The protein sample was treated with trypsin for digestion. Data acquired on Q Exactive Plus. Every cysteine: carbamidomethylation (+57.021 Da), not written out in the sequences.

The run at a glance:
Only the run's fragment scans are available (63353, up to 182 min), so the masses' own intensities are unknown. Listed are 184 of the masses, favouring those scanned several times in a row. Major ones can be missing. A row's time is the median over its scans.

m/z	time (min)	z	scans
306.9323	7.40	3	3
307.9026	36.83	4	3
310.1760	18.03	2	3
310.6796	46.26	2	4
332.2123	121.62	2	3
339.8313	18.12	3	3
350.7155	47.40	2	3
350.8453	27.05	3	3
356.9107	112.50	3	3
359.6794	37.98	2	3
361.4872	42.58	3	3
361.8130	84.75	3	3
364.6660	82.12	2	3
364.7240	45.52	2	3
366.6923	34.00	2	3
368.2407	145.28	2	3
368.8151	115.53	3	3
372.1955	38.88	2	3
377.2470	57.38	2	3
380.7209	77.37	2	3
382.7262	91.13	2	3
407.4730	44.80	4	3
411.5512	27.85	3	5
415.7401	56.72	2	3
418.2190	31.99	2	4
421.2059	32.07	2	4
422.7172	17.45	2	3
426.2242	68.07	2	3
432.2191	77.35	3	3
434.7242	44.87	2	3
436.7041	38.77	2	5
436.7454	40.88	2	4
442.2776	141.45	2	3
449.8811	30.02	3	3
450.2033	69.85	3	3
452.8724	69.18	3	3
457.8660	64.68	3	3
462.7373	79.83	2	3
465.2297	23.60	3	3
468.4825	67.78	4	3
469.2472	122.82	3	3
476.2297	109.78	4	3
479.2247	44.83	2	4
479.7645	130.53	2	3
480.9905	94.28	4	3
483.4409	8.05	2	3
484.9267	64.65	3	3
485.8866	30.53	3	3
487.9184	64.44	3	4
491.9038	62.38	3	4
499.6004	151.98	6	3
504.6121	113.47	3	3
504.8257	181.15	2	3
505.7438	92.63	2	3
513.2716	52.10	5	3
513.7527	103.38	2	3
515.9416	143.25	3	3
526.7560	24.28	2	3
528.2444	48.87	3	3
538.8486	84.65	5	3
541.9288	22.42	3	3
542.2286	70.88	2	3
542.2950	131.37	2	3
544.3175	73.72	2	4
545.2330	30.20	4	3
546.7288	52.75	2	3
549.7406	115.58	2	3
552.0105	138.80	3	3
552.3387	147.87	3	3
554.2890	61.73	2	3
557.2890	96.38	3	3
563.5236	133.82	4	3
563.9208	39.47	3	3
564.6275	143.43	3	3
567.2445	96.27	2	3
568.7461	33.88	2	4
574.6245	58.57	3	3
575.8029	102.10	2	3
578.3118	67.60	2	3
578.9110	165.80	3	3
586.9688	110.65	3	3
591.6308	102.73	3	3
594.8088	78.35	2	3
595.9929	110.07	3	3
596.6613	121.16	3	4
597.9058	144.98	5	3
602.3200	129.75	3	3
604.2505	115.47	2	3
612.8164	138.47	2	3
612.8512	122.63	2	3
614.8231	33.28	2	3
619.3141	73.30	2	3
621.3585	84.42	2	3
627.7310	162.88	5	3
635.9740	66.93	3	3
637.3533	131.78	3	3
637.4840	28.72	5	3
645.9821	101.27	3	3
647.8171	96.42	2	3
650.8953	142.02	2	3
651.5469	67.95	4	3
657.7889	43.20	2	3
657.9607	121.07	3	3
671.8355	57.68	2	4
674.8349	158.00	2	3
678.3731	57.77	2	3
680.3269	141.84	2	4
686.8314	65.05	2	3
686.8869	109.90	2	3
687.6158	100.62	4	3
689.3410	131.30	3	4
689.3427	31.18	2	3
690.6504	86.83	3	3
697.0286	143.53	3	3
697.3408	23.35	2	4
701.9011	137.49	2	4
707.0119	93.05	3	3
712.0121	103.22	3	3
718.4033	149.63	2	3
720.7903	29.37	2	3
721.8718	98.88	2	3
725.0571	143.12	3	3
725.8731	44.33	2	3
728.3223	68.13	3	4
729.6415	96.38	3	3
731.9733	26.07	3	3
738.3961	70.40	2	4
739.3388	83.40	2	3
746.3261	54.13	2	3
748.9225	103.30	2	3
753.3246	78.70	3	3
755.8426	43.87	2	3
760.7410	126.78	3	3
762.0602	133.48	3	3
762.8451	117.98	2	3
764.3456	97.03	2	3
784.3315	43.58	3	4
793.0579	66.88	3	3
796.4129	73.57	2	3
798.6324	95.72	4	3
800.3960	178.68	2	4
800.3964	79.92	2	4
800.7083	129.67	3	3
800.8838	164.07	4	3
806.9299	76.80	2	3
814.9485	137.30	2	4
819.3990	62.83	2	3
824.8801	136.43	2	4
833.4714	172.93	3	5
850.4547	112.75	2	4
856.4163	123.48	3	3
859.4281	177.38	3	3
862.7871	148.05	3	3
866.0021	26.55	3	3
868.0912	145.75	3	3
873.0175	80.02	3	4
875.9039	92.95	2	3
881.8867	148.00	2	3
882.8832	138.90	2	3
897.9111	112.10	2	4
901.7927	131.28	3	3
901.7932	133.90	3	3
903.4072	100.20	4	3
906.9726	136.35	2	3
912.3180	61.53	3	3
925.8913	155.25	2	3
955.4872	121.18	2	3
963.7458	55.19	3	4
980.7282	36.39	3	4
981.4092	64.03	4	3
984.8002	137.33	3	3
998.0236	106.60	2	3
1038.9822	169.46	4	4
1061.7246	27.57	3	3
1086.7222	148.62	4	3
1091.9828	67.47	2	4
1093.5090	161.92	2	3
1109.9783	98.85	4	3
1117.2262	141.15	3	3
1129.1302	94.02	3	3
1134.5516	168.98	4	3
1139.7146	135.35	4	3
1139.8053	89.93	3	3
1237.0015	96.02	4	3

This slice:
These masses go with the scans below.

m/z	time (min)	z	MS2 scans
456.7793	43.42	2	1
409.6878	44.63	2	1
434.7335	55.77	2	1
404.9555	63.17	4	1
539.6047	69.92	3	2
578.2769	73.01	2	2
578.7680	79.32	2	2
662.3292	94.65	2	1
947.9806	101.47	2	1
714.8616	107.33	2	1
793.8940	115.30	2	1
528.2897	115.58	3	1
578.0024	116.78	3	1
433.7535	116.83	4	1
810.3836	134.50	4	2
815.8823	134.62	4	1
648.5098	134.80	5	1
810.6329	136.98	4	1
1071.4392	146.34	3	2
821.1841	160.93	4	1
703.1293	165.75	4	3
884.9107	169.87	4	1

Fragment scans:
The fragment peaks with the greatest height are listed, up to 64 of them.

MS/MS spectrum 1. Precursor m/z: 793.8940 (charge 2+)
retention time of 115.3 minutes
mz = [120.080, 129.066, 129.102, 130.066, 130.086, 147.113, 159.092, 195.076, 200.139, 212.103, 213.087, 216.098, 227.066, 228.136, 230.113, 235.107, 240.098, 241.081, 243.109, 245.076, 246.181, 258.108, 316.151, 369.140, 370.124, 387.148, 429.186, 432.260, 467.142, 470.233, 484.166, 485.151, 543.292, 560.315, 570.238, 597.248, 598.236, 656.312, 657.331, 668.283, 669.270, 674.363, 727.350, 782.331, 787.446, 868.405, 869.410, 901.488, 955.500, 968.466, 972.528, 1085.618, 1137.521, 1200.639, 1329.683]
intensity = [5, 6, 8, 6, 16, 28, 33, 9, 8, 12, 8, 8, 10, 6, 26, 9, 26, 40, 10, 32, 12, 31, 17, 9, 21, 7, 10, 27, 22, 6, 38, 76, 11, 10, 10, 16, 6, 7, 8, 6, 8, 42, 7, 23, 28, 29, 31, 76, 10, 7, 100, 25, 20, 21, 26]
Marked peaks:
129.102	y1-H2O
130.086	y1-NH3
147.113	y1
159.092	imm(W)
200.139	internal-NI-CO
227.066	internal-ED-H2O
228.136	internal-NI
230.113	a2
240.098	b2-H2O
241.081	b2-NH3
243.109	internal-NQ
245.076	internal-ED
246.181	y2
258.108	b2
369.140	b3-H2O
370.124	b3-NH3
387.148	b3
429.186	internal-NQW
432.260	y3
470.233	internal-NINQ
484.166	b4-H2O
485.151	b4-NH3
543.292	y4-NH3
560.315	y4
597.248	b5-H2O
598.236	b5-NH3
657.331	y5-NH3
668.283	b6-H2O
669.270	b6-NH3
674.363	y5
782.331	b7-H2O
787.446	y6
901.488	y7
955.500	y8-NH3
972.528	y8
1085.618	y9
1137.521	b10-H2O
1200.639	y10
1329.683	y11
Possible sequences:
1. QEEDLANINQWVK	99%

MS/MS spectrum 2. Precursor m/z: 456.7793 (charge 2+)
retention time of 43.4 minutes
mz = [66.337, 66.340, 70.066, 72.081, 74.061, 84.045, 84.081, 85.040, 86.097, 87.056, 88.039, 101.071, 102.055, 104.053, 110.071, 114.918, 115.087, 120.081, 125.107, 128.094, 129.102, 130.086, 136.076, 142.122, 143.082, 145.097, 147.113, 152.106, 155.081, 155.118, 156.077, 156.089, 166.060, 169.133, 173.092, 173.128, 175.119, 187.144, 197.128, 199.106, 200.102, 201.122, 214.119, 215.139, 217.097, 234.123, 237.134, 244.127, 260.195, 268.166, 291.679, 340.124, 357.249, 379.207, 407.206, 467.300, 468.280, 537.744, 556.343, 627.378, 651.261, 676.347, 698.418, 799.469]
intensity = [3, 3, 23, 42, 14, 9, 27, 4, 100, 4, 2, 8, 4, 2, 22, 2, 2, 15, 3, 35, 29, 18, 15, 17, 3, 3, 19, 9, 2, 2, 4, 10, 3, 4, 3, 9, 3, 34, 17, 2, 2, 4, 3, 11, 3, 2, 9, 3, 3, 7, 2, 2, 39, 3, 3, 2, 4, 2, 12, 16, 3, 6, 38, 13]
Marked peaks:
70.066	imm(P)
74.061	imm(T)
84.045	imm(Q-NH3)
84.081	imm(K-NH3)
86.097	imm(L/I)
101.071	imm(Q)
115.087	internal-AA-CO
129.102	y1-H2O
130.086	y1-NH3
143.082	internal-AA
145.097	internal-TA-CO
147.113	y1
155.081	internal-TA-H2O
173.092	internal-TA
187.144	a2
197.128	b2-H2O
200.102	internal-AQ
214.119	internal-AAA
215.139	b2
244.127	internal-TAA
260.195	y2
268.166	b3-H2O
357.249	y3
467.300	y4-H2O
468.280	y4-NH3
556.343	y5
627.378	y6
698.418	y7
799.469	y8
Possible sequences:
1. LTAAAQPLK	99%

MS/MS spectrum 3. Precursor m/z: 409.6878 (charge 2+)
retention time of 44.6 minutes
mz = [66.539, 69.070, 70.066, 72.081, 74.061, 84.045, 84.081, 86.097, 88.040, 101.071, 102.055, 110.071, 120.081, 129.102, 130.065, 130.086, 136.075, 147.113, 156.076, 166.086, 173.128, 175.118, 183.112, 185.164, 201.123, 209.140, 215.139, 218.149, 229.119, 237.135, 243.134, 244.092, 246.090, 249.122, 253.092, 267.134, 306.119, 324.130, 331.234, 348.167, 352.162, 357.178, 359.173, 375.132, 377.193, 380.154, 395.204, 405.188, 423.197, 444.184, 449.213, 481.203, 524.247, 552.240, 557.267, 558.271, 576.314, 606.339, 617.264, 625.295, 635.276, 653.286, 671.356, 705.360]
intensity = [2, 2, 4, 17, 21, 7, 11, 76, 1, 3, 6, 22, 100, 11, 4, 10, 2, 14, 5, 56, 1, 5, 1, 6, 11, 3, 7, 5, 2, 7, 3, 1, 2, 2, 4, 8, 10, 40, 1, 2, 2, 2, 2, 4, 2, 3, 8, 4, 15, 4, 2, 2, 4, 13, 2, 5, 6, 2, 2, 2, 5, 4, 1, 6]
Marked peaks:
72.081	imm(V)
74.061	imm(T)
84.045	imm(E-H2O)
88.040	imm(D)
102.055	imm(E)
110.071	imm(H)
120.081	imm(F)
166.086	y1
201.123	internal-VE-CO
209.140	internal-HV-CO
229.119	internal-VE
237.135	internal-HV
249.122	y2-H2O
253.092	internal-DH
267.134	y2
306.119	b3-H2O
324.130	b3
352.162	internal-DHV
395.204	a4
405.188	b4-H2O
423.197	b4
481.203	internal-DHVE
524.247	a5
552.240	b5
625.295	a6
635.276	b6-H2O
653.286	b6
Possible sequences:
1. ADHVETF	85%

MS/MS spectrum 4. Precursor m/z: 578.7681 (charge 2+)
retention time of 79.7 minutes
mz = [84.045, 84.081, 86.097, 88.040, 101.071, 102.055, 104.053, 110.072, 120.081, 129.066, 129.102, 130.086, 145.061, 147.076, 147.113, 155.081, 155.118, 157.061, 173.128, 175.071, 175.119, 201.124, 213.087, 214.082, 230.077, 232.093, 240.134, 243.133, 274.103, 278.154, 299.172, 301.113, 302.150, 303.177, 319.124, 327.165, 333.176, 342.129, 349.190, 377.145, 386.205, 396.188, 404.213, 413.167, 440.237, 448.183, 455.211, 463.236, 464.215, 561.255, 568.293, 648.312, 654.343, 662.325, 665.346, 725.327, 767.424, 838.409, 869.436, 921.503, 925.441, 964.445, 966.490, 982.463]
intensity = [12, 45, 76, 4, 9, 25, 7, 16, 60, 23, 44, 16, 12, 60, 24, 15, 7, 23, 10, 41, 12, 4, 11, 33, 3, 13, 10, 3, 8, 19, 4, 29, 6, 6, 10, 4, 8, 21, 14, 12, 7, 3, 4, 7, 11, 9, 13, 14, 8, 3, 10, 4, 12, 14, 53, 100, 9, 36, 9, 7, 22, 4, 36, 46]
Marked peaks:
84.081	imm(K-NH3)
86.097	imm(L/I)
104.053	imm(M)
120.081	imm(F)
129.102	y1-H2O
130.086	y1-NH3
145.061	internal-SG
147.076	a2
147.113	y1
157.061	b2-H2O
173.128	internal-SL-CO
175.071	b2
201.124	internal-SL
214.082	b3-H2O
230.077	internal-NN[Deamidated]
232.093	b3
278.154	y2
301.113	b4-H2O
319.124	b4
349.190	y3
377.145	internal-FNN[Deamidated]
448.183	internal-FNN[Deamidated]A
464.215	y4
725.327	y6
838.409	y7
925.441	y8
964.445	y9-H2O
982.463	y9
Possible sequences:
1. SSGSLFNN[Deamidated]AMK	55%
2. SSGSLFN[Deamidated]NAMK	40%

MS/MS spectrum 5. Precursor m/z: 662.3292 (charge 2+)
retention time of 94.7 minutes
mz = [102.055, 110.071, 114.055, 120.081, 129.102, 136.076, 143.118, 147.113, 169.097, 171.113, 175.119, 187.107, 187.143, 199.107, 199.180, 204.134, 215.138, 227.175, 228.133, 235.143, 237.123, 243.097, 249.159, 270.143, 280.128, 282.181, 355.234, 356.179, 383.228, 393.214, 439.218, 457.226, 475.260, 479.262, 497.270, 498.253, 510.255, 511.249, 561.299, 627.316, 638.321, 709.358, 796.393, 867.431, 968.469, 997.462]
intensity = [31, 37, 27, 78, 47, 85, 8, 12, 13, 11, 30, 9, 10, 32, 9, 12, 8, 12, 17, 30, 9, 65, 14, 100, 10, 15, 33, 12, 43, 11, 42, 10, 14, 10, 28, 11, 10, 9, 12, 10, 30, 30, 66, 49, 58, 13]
Marked peaks:
102.055	imm(E)
114.055	b1
136.076	imm(Y)
175.119	y1
187.143	internal-LT-CO
215.138	internal-LT
243.097	b2
356.179	b3
439.218	b4-H2O
457.226	b4
475.260	y5
510.255	b5-H2O
638.321	y6
709.358	y7
796.393	y8
867.431	y9
968.469	y10
Possible sequences:
1. [Acetyl]-AELTASAYGAATR	99%

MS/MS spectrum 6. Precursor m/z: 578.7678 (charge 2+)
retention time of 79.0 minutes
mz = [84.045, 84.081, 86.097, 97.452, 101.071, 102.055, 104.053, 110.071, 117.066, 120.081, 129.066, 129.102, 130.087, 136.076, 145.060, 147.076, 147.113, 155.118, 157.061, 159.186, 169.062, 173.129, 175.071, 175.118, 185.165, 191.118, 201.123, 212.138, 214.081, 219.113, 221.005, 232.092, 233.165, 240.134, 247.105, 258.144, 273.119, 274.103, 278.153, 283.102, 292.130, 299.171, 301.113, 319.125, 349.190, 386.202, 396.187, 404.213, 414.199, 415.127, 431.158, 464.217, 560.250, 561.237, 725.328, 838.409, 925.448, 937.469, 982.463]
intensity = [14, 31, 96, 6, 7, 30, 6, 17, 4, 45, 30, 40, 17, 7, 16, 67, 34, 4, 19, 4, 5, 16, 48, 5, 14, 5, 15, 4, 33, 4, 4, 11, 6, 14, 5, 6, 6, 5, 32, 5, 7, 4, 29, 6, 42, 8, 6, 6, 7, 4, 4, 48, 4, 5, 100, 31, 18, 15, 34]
Marked peaks:
84.081	imm(K-NH3)
86.097	imm(L/I)
104.053	imm(M)
117.066	internal-SG-CO
120.081	imm(F)
129.102	y1-H2O
130.087	y1-NH3
145.060	internal-SG
147.076	a2
147.113	y1
157.061	b2-H2O
173.129	internal-SL-CO
175.071	b2
201.123	internal-SL
214.081	b3-H2O
232.092	b3
240.134	internal-GSL-H2O
258.144	internal-GSL
278.153	y2
301.113	b4-H2O
319.125	b4
349.190	y3
414.199	b5-H2O
464.217	y4
561.237	y5-NH3
725.328	y6
838.409	y7
925.448	y8
982.463	y9
Possible sequences:
1. SSGSLFNN[Deamidated]AMK	95%

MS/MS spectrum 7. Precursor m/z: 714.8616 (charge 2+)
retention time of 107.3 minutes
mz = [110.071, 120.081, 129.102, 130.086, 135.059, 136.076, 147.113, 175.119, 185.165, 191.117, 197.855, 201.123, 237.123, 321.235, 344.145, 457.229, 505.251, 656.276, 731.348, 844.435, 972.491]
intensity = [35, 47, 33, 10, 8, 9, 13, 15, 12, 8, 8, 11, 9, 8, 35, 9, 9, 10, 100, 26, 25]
Marked peaks:
175.119	y1
201.123	a2
344.145	b3
457.229	b4
505.251	y4
731.348	y6
844.435	y7
972.491	y8
Possible sequences:
1. LDDIQIPECLGR	99%

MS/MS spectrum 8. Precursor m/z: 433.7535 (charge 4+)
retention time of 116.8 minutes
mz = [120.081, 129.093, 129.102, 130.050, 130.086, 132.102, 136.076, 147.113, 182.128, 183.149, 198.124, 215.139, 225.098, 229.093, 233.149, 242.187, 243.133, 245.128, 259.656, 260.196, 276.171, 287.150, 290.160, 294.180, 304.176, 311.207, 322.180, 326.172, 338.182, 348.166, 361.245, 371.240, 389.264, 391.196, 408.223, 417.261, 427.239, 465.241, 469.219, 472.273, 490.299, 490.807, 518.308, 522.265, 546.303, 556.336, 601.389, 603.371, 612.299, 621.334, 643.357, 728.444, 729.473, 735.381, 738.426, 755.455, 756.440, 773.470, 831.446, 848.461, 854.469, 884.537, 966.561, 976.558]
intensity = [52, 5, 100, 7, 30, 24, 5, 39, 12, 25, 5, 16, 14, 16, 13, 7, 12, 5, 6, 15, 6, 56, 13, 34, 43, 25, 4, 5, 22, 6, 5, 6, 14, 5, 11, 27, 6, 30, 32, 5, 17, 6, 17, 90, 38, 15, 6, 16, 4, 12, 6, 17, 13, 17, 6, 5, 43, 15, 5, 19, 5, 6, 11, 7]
Marked peaks:
120.081	imm(F)
129.102	y1-H2O
130.086	y1-NH3
147.113	y1
215.139	internal-LE-CO
229.093	internal-GGN
242.187	internal-LK
243.133	internal-LE
276.171	y2-H2O
287.150	b2-NH3
294.180	y2
304.176	b2
322.180	b5²⁺
389.264	a3
391.196	y3-NH3
408.223	y3
417.261	b3
465.241	y4
518.308	a4
522.265	y5
546.303	b4
556.336	b9²⁺
621.334	y6
643.357	b5
728.444	a6
735.381	y7
738.426	b6-H2O
756.440	b6
831.446	y8-NH3
848.461	y8
884.537	b7
976.558	y9
Possible sequences:
1. FRLEPLKLNVGGNFK	99%
Probable second peptide in the scan: HSLMPMLETLK (3+), giving b2 225.098, y2 260.196, b3 338.182, y3 361.245, b4 469.219, y5 603.371

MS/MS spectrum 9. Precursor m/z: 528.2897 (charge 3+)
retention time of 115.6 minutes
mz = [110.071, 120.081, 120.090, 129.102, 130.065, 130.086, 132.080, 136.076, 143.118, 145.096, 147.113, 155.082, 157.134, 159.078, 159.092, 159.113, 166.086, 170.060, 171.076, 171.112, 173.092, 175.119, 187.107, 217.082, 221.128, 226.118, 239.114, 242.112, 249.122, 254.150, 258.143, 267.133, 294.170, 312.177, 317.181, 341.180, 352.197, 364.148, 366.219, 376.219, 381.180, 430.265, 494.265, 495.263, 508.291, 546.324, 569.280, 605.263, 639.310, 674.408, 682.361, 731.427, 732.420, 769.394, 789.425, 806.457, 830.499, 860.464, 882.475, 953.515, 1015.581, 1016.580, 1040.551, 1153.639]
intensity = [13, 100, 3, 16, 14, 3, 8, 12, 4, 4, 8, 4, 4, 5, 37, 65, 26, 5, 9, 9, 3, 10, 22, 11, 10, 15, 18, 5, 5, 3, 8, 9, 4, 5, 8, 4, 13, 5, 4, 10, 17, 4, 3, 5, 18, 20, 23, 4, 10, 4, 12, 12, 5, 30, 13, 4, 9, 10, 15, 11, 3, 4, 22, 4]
Marked peaks:
110.071	imm(H)
159.113	a2
175.119	y1
187.107	b2
258.143	b3
294.170	y2-H2O
312.177	y2
341.180	b4-H2O
569.280	y5
682.361	y6
769.394	y7
882.475	y8
953.515	y9
1040.551	y10
1153.639	y11
Possible sequences:
1. SVATALSALSLGAEHR	99%

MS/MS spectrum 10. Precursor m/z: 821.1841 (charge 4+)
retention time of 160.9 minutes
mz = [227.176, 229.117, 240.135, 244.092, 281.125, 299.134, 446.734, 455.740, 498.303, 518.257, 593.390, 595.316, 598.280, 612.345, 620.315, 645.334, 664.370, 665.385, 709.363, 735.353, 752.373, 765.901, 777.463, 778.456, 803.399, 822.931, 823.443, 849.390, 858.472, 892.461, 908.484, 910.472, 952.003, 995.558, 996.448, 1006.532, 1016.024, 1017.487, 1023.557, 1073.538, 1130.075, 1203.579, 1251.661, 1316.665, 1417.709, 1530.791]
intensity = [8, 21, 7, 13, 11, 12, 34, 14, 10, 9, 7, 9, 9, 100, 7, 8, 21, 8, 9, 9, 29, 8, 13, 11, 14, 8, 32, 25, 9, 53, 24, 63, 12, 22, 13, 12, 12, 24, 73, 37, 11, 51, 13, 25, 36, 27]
Marked peaks:
227.176	internal-LL
229.117	internal-VE
244.092	internal-EN
281.125	internal-PNS-H2O
299.134	internal-PNS
446.734	b8-H2O²⁺
455.740	b8²⁺
498.303	b4
518.257	y5
595.316	b5-NH3
612.345	b5
709.363	y12²⁺
765.901	y13²⁺
803.399	y7
823.443	b7
892.461	b8-H2O
908.484	y16²⁺
910.472	b8
952.003	y17²⁺
995.558	a9
1006.532	b9-NH3
1016.024	y18²⁺
1017.487	y9
1023.557	b9
1073.538	y19²⁺
1130.075	y20²⁺
1203.579	y10
1251.661	b11
1316.665	y11
1417.709	y12
1530.791	y13
Possible sequences:
1. IRVENPNSLLDQSTALLTLWVDREGENAK	99%

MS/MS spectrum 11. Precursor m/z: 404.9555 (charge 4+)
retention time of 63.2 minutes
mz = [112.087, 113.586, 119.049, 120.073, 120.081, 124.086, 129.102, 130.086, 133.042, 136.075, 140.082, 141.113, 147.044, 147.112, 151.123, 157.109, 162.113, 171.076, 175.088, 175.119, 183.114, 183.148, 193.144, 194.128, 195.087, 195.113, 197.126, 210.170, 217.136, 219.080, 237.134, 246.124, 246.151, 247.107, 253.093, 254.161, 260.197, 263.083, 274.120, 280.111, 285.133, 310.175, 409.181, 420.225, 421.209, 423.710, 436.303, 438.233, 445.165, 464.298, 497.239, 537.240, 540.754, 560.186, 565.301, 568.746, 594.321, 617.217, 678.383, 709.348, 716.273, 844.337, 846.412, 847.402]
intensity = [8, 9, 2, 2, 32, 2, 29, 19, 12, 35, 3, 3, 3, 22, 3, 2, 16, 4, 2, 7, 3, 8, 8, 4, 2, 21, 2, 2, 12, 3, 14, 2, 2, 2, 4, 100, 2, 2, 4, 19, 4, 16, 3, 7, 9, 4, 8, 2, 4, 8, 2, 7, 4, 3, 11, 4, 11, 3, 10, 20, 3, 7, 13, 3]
Marked peaks:
112.087	imm(R-NH3)
120.081	imm(F)
129.102	y1-H2O
130.086	y1-NH3
133.042	imm(C(cam))
136.075	imm(Y)
147.112	y1
195.113	internal-PP
237.134	b2-NH3
246.124	internal-LC-CO
253.093	internal-HN[Deamidated]
254.161	b2
274.120	internal-LC
285.133	internal-FH
310.175	y2
409.181	internal-HN[Deamidated]GV
420.225	y3-H2O
421.209	y3-NH3
423.710	y7²⁺
436.303	a4
438.233	y3
445.165	internal-CFH
464.298	b4
497.239	y8²⁺
540.754	b9²⁺
568.746	y9-NH3²⁺
594.321	y5
709.348	y6
846.412	y7
Possible sequences:
1. RPPLCFHN[Deamidated]GVQYK	99%

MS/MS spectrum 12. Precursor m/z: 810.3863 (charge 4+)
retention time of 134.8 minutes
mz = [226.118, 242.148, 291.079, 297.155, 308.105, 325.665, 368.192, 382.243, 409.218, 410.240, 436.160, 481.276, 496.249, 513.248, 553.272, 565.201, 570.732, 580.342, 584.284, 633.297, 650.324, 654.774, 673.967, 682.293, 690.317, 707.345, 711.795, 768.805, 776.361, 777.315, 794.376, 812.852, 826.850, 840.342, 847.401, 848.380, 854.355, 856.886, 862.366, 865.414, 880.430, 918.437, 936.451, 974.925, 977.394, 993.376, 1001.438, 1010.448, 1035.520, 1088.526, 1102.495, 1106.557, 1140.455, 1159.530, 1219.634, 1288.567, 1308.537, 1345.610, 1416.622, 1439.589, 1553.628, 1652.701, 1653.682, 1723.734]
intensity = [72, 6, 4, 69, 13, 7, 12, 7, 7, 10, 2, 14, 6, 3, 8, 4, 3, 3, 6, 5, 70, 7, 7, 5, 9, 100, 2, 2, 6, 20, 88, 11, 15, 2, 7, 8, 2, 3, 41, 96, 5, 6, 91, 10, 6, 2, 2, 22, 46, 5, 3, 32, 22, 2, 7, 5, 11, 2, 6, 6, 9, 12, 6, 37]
Marked peaks:
226.118	internal-PQ
242.148	internal-AVA
297.155	internal-APQ
308.105	b2
325.665	y6²⁺
368.192	internal-APQA
409.218	y3
410.240	internal-PQAL
436.160	b3
481.276	internal-PQALA
496.249	y4
513.248	internal-PAMGGV
553.272	y5
565.201	b4
570.732	b8²⁺
580.342	internal-PQALAV
633.297	y6-NH3
650.324	y6
654.774	b10²⁺
690.317	y7-NH3
707.345	y7
768.805	b13-NH3²⁺
776.361	y8-H2O
777.315	b13²⁺
794.376	y8
826.850	b14²⁺
840.342	b6
847.401	y9-H2O
848.380	y9-NH3
862.366	b15²⁺
865.414	y9
918.437	y10-H2O
936.451	y10
974.925	b17²⁺
977.394	b7
1001.438	b18-H2O²⁺
1010.448	b18²⁺
1035.520	y11
1102.495	b20²⁺
1106.557	y12
1140.455	b8
1219.634	y13
1308.537	b10
1439.589	b11
1553.628	b13
1652.701	b14
1723.734	b15
Possible sequences:
1. FCQEFQHYPAMGGVAPQALAVAASGPGSSFR	99%

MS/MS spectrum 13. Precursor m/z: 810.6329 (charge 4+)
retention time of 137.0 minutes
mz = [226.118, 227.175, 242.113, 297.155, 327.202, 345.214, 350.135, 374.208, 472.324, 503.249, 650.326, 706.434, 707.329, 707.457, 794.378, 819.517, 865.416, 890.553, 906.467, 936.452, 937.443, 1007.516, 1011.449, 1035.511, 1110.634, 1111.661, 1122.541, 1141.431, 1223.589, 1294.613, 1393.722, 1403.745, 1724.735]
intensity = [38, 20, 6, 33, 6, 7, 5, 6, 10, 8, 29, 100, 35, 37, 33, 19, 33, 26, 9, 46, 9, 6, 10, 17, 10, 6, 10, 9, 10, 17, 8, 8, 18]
Marked peaks:
242.113	internal-SGP
297.155	internal-APQ
650.326	y6
794.378	y8
865.416	y9
936.452	y10
1035.511	y11
1141.431	b8
1223.589	b23²⁺
1724.735	b15
Possible sequences:
1. FCQEFQ[Deamidated]HYPAMGGVAPQALAVAASGPGSSFR	30%
2. FCQ[Deamidated]EFQHYPAMGGVAPQALAVAASGPGSSFR	25%

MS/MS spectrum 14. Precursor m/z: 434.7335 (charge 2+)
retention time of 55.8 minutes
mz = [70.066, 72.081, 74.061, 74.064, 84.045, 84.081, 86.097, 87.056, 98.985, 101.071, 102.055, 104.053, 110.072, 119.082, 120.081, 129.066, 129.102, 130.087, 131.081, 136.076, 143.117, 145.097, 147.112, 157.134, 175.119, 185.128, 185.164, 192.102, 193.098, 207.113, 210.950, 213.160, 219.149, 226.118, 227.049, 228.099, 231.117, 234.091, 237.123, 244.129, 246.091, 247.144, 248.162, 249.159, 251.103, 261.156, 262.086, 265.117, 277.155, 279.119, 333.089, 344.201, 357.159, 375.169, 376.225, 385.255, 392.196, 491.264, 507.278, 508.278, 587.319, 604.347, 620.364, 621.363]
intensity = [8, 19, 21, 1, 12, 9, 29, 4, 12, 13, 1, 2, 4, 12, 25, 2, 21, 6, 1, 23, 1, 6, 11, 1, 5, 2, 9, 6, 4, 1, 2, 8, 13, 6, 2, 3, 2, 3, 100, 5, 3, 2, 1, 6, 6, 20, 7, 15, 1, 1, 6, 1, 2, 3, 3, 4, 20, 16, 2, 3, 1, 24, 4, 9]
Marked peaks:
72.081	imm(V)
74.061	a1
84.081	imm(K-NH3)
86.097	imm(L/I)
87.056	imm(N)
104.053	imm(M)
129.102	y1-H2O
130.087	y1-NH3
136.076	imm(Y)
147.112	y1
185.164	internal-LV-CO
213.160	internal-LV
231.117	internal-VM
237.123	a2
244.129	y2-NH3
246.091	internal-MN
249.159	internal-YL-CO
261.156	y2
265.117	b2
277.155	internal-YL
344.201	internal-LVM
375.169	y3-NH3
376.225	internal-YLV
392.196	y3
491.264	y4
587.319	y5-NH3
604.347	y5
Possible sequences:
1. TYLVMNK	99%

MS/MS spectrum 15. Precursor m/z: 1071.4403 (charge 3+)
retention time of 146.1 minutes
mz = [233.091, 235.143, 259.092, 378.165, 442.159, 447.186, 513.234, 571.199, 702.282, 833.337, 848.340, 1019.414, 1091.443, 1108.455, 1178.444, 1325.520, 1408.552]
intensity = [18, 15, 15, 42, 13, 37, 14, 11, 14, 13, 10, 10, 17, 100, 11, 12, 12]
Marked peaks:
235.143	a2
259.092	internal-EE
378.165	b3
442.159	internal-YDY
447.186	internal-PFSD
571.199	internal-DYYE
833.337	b6
1108.455	y11
1178.444	b9
1325.520	b10
1408.552	b11-H2O
Possible sequences:
1. VYDYYETDEFTVEEYSAPFSDGSEQGNA	60%

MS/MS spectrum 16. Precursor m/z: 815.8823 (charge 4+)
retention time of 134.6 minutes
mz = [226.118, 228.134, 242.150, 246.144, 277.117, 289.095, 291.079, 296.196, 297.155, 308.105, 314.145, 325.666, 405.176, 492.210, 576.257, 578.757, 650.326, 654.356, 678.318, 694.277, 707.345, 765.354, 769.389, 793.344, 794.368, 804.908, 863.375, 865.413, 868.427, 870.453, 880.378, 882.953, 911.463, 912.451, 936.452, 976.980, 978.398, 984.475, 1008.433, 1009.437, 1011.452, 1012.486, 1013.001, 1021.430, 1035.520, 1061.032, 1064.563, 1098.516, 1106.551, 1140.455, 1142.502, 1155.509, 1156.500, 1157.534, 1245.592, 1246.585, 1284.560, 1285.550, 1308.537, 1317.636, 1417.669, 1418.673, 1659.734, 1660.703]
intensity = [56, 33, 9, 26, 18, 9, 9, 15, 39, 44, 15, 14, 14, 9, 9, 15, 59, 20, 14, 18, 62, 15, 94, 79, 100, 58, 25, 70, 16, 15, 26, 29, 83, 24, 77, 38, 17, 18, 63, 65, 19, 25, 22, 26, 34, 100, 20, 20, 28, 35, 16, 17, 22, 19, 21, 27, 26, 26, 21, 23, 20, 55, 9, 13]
Marked peaks: none made
Possible sequences: no reliable match

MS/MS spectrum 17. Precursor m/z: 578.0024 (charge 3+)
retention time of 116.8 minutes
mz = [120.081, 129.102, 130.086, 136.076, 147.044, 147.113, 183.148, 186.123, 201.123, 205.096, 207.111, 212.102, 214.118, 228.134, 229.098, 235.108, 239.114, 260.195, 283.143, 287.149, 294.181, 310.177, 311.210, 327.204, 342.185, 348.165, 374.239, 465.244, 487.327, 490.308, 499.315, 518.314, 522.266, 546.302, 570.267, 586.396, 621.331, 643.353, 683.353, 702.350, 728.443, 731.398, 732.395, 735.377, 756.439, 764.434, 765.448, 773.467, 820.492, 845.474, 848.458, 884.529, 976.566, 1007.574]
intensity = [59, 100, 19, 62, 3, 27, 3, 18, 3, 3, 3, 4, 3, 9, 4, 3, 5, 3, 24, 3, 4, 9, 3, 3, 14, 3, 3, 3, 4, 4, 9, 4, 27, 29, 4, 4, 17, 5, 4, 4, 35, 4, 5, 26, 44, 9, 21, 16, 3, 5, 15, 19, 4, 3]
Same neutral mass as scan 8, at another charge and at about the same time. The peaks in common include that scan's y1, y2, y4, y5, y6, y7, y8 and y9.
Marked peaks:
120.081	imm(F)
129.102	y1-H2O
130.086	y1-NH3
147.113	y1
186.123	internal-NV-CO
214.118	internal-NV
228.134	internal-LN
287.149	b2-NH3
294.181	y2
327.204	internal-LNV
465.244	y4
490.308	b8-H2O²⁺
499.315	b8²⁺
522.266	y5
546.302	b4
621.331	y6
643.353	b5
728.443	a6
735.377	y7
756.439	b6
848.458	y8
884.529	b7
976.566	y9
Possible sequences:
1. FRLEPLKLNVGGNFK	99%

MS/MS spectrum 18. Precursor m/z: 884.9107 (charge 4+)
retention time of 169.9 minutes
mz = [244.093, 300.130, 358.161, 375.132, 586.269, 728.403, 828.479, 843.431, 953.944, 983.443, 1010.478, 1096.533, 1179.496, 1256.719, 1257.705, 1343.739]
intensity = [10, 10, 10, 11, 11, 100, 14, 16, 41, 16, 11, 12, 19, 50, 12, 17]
Marked peaks:
244.093	internal-NE
358.161	b3
375.132	internal-NEM
586.269	b5
728.403	y6
843.431	y7
953.944	y16²⁺
1010.478	y17²⁺
Possible sequences:
1. DLEDLEEWINEMLPIACDESYKDPTNIQR	60%

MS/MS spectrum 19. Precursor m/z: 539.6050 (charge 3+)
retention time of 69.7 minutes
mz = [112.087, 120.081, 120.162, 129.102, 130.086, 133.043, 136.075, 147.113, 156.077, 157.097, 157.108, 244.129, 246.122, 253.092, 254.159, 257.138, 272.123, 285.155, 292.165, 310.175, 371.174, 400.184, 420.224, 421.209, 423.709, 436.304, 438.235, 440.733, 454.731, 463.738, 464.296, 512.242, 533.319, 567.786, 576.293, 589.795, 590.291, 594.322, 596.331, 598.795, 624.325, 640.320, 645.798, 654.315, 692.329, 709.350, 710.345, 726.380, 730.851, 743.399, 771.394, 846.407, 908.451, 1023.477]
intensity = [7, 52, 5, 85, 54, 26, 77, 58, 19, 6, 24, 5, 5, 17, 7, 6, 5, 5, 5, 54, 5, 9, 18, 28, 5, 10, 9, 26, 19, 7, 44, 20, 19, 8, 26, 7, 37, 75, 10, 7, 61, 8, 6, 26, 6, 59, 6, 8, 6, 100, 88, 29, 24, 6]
The same neutral mass as scan 11, in a different charge state, but 6 min later. The peaks in common include scan 11's b4, y1, y2, y3, y5, y6, y7 and y7²⁺.
Marked peaks:
112.087	imm(R-NH3)
120.081	imm(F)
129.102	y1-H2O
130.086	y1-NH3
133.043	imm(C(cam))
136.075	imm(Y)
147.113	y1
157.097	internal-GV
253.092	internal-HN[Deamidated]
254.159	b2
272.123	internal-N[Deamidated]GV
285.155	internal-GVQ
292.165	y2-H2O
310.175	y2
371.174	internal-PLC
400.184	internal-N[Deamidated]GVQ
420.224	y3-H2O
421.209	y3-NH3
423.709	y7²⁺
436.304	a4
438.235	y3
454.731	b7²⁺
464.296	b4
512.242	b8²⁺
590.291	b10²⁺
594.322	y5
596.331	a5
624.325	b5
645.798	b11-NH3²⁺
654.315	b11²⁺
692.329	y6-NH3
709.350	y6
730.851	y12²⁺
743.399	a6
771.394	b6
846.407	y7
908.451	b7
1023.477	b8
Possible sequences:
1. RPPLCFHN[Deamidated]GVQYK	99%

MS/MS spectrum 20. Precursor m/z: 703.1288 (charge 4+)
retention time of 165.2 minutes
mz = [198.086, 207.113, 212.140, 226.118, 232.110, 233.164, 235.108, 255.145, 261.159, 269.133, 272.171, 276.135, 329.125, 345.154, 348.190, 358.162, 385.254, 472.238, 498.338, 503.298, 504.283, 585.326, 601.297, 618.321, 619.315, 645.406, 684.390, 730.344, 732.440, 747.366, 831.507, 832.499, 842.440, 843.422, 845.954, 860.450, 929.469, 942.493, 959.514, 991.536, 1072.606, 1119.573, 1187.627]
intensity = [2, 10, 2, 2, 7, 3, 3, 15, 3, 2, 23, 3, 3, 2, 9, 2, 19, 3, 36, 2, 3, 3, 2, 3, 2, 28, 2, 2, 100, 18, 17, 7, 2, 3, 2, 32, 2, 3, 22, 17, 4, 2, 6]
Marked peaks:
207.113	internal-SF-CO
226.118	b2-NH3
233.164	internal-LF-CO
235.108	internal-SF
255.145	y2-NH3
261.159	internal-LF
272.171	y2
276.135	internal-FQ
348.190	internal-SFI
358.162	internal-DEL
385.254	y3
472.238	internal-LDKD
498.338	y4
503.298	b4
504.283	internal-KDLF
601.297	b5-NH3
618.321	b5
645.406	y5
730.344	b6-NH3
732.440	y6
747.366	b6
831.507	y7
842.440	b7-H2O
843.422	b7-NH3
845.954	b14²⁺
860.450	b7
942.493	b8-NH3
959.514	b8
991.536	y8
1072.606	b9
1187.627	b10
Possible sequences:
1. KNLFDELVLDKDLFQCVSFIIPR	99%

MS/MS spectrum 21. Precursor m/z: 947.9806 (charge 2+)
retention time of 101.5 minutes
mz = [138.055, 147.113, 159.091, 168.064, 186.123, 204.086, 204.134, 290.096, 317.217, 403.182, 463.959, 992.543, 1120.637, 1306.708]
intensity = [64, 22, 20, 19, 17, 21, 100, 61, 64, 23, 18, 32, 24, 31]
Marked peaks:
147.113	y1
159.091	imm(W)
186.123	y2-H2O
204.134	y2
290.096	b3
317.217	y3
403.182	b4
992.543	y9
1120.637	y10
1306.708	y12
Possible sequences:
1. SSDLWGEKPNTSYIIGK	99%

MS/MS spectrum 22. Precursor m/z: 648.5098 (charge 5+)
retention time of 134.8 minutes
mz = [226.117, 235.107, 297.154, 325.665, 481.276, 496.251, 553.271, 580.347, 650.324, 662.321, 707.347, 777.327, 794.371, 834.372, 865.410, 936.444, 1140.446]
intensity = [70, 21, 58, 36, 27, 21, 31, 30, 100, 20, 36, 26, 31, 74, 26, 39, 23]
Same neutral mass as scan 12, in a different charge state and at about the same time. Shared peaks include scan 12's y4, y5, y6, y6²⁺, y7, y8, y9 and y10.
Marked peaks:
226.117	internal-PQ
235.107	internal-SF
297.154	internal-APQ
325.665	y6²⁺
481.276	internal-PQALA
496.251	y4
553.271	y5
580.347	internal-PQALAV
650.324	y6
707.347	y7
777.327	b13²⁺
794.371	y8
865.410	y9
936.444	y10
1140.446	b8
Possible sequences:
1. FCQEFQHYPAMGGVAPQALAVAASGPGSSFR	90%

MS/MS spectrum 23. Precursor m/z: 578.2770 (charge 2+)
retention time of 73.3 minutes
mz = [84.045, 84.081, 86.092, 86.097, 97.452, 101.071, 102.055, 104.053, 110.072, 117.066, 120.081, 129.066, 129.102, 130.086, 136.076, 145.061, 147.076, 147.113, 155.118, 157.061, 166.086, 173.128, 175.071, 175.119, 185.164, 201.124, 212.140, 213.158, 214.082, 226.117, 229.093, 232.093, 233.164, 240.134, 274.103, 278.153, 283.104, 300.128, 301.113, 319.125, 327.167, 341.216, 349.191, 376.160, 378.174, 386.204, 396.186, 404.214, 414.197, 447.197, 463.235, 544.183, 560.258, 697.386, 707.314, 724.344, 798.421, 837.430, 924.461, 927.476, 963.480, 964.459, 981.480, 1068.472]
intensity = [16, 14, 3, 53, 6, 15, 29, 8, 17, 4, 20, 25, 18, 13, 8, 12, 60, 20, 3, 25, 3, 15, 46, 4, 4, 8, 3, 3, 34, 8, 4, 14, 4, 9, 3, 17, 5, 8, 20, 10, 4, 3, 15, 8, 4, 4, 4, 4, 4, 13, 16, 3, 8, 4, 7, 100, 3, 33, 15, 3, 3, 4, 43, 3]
Against scan 6, the neutral mass is about 0.98 Da lighter. The peaks in common include scan 6's b2, b3, b4, y1, y2 and y3. Shifted by that mass: scan 6's y4 to 463.235, y6 to 724.344, y7 to 837.430, y8 to 924.461, y9 to 981.480.
Marked peaks:
84.081	imm(K-NH3)
86.097	imm(L/I)
104.053	imm(M)
117.066	internal-SG-CO
120.081	imm(F)
129.102	y1-H2O
130.086	y1-NH3
145.061	internal-SG
147.076	a2
147.113	y1
157.061	b2-H2O
173.128	internal-SL-CO
175.071	b2
201.124	internal-SL
214.082	b3-H2O
229.093	internal-NN
232.093	b3
278.153	y2
300.128	internal-NNA
301.113	b4-H2O
319.125	b4
349.191	y3
376.160	internal-FNN
414.197	b5-H2O
447.197	internal-FNNA
463.235	y4
707.314	y6-NH3
724.344	y6
837.430	y7
924.461	y8
963.480	y9-H2O
964.459	y9-NH3
981.480	y9
Possible sequences:
1. SSGSLFNNAMK	99%

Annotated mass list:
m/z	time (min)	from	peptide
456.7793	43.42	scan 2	LTAAAQPLK
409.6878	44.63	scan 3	ADHVETF
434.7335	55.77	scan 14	TYLVMNK
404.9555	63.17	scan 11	RPPLCFHN[Deamidated]GVQYK
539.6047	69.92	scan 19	RPPLCFHN[Deamidated]GVQYK
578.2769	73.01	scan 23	SSGSLFNNAMK
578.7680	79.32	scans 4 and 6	SSGSLFNN[Deamidated]AMK
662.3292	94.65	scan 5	[Acetyl]-AELTASAYGAATR
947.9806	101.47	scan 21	SSDLWGEKPNTSYIIGK
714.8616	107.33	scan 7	LDDIQIPECLGR
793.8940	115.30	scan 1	QEEDLANINQWVK
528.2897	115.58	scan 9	SVATALSALSLGAEHR
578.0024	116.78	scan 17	FRLEPLKLNVGGNFK
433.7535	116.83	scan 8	FRLEPLKLNVGGNFK
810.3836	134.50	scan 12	FCQEFQHYPAMGGVAPQALAVAASGPGSSFR
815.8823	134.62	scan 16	no label
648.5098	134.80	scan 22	FCQEFQHYPAMGGVAPQALAVAASGPGSSFR
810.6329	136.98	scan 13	FCQEFQ[Deamidated]HYPAMGGVAPQALAVAASGPGSSFR (only a guess)
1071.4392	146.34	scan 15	VYDYYETDEFTVEEYSAPFSDGSEQGNA (uncertain)
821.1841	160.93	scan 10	IRVENPNSLLDQSTALLTLWVDREGENAK
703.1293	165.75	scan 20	KNLFDELVLDKDLFQCVSFIIPR
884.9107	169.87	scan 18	DLEDLEEWINEMLPIACDESYKDPTNIQR (uncertain)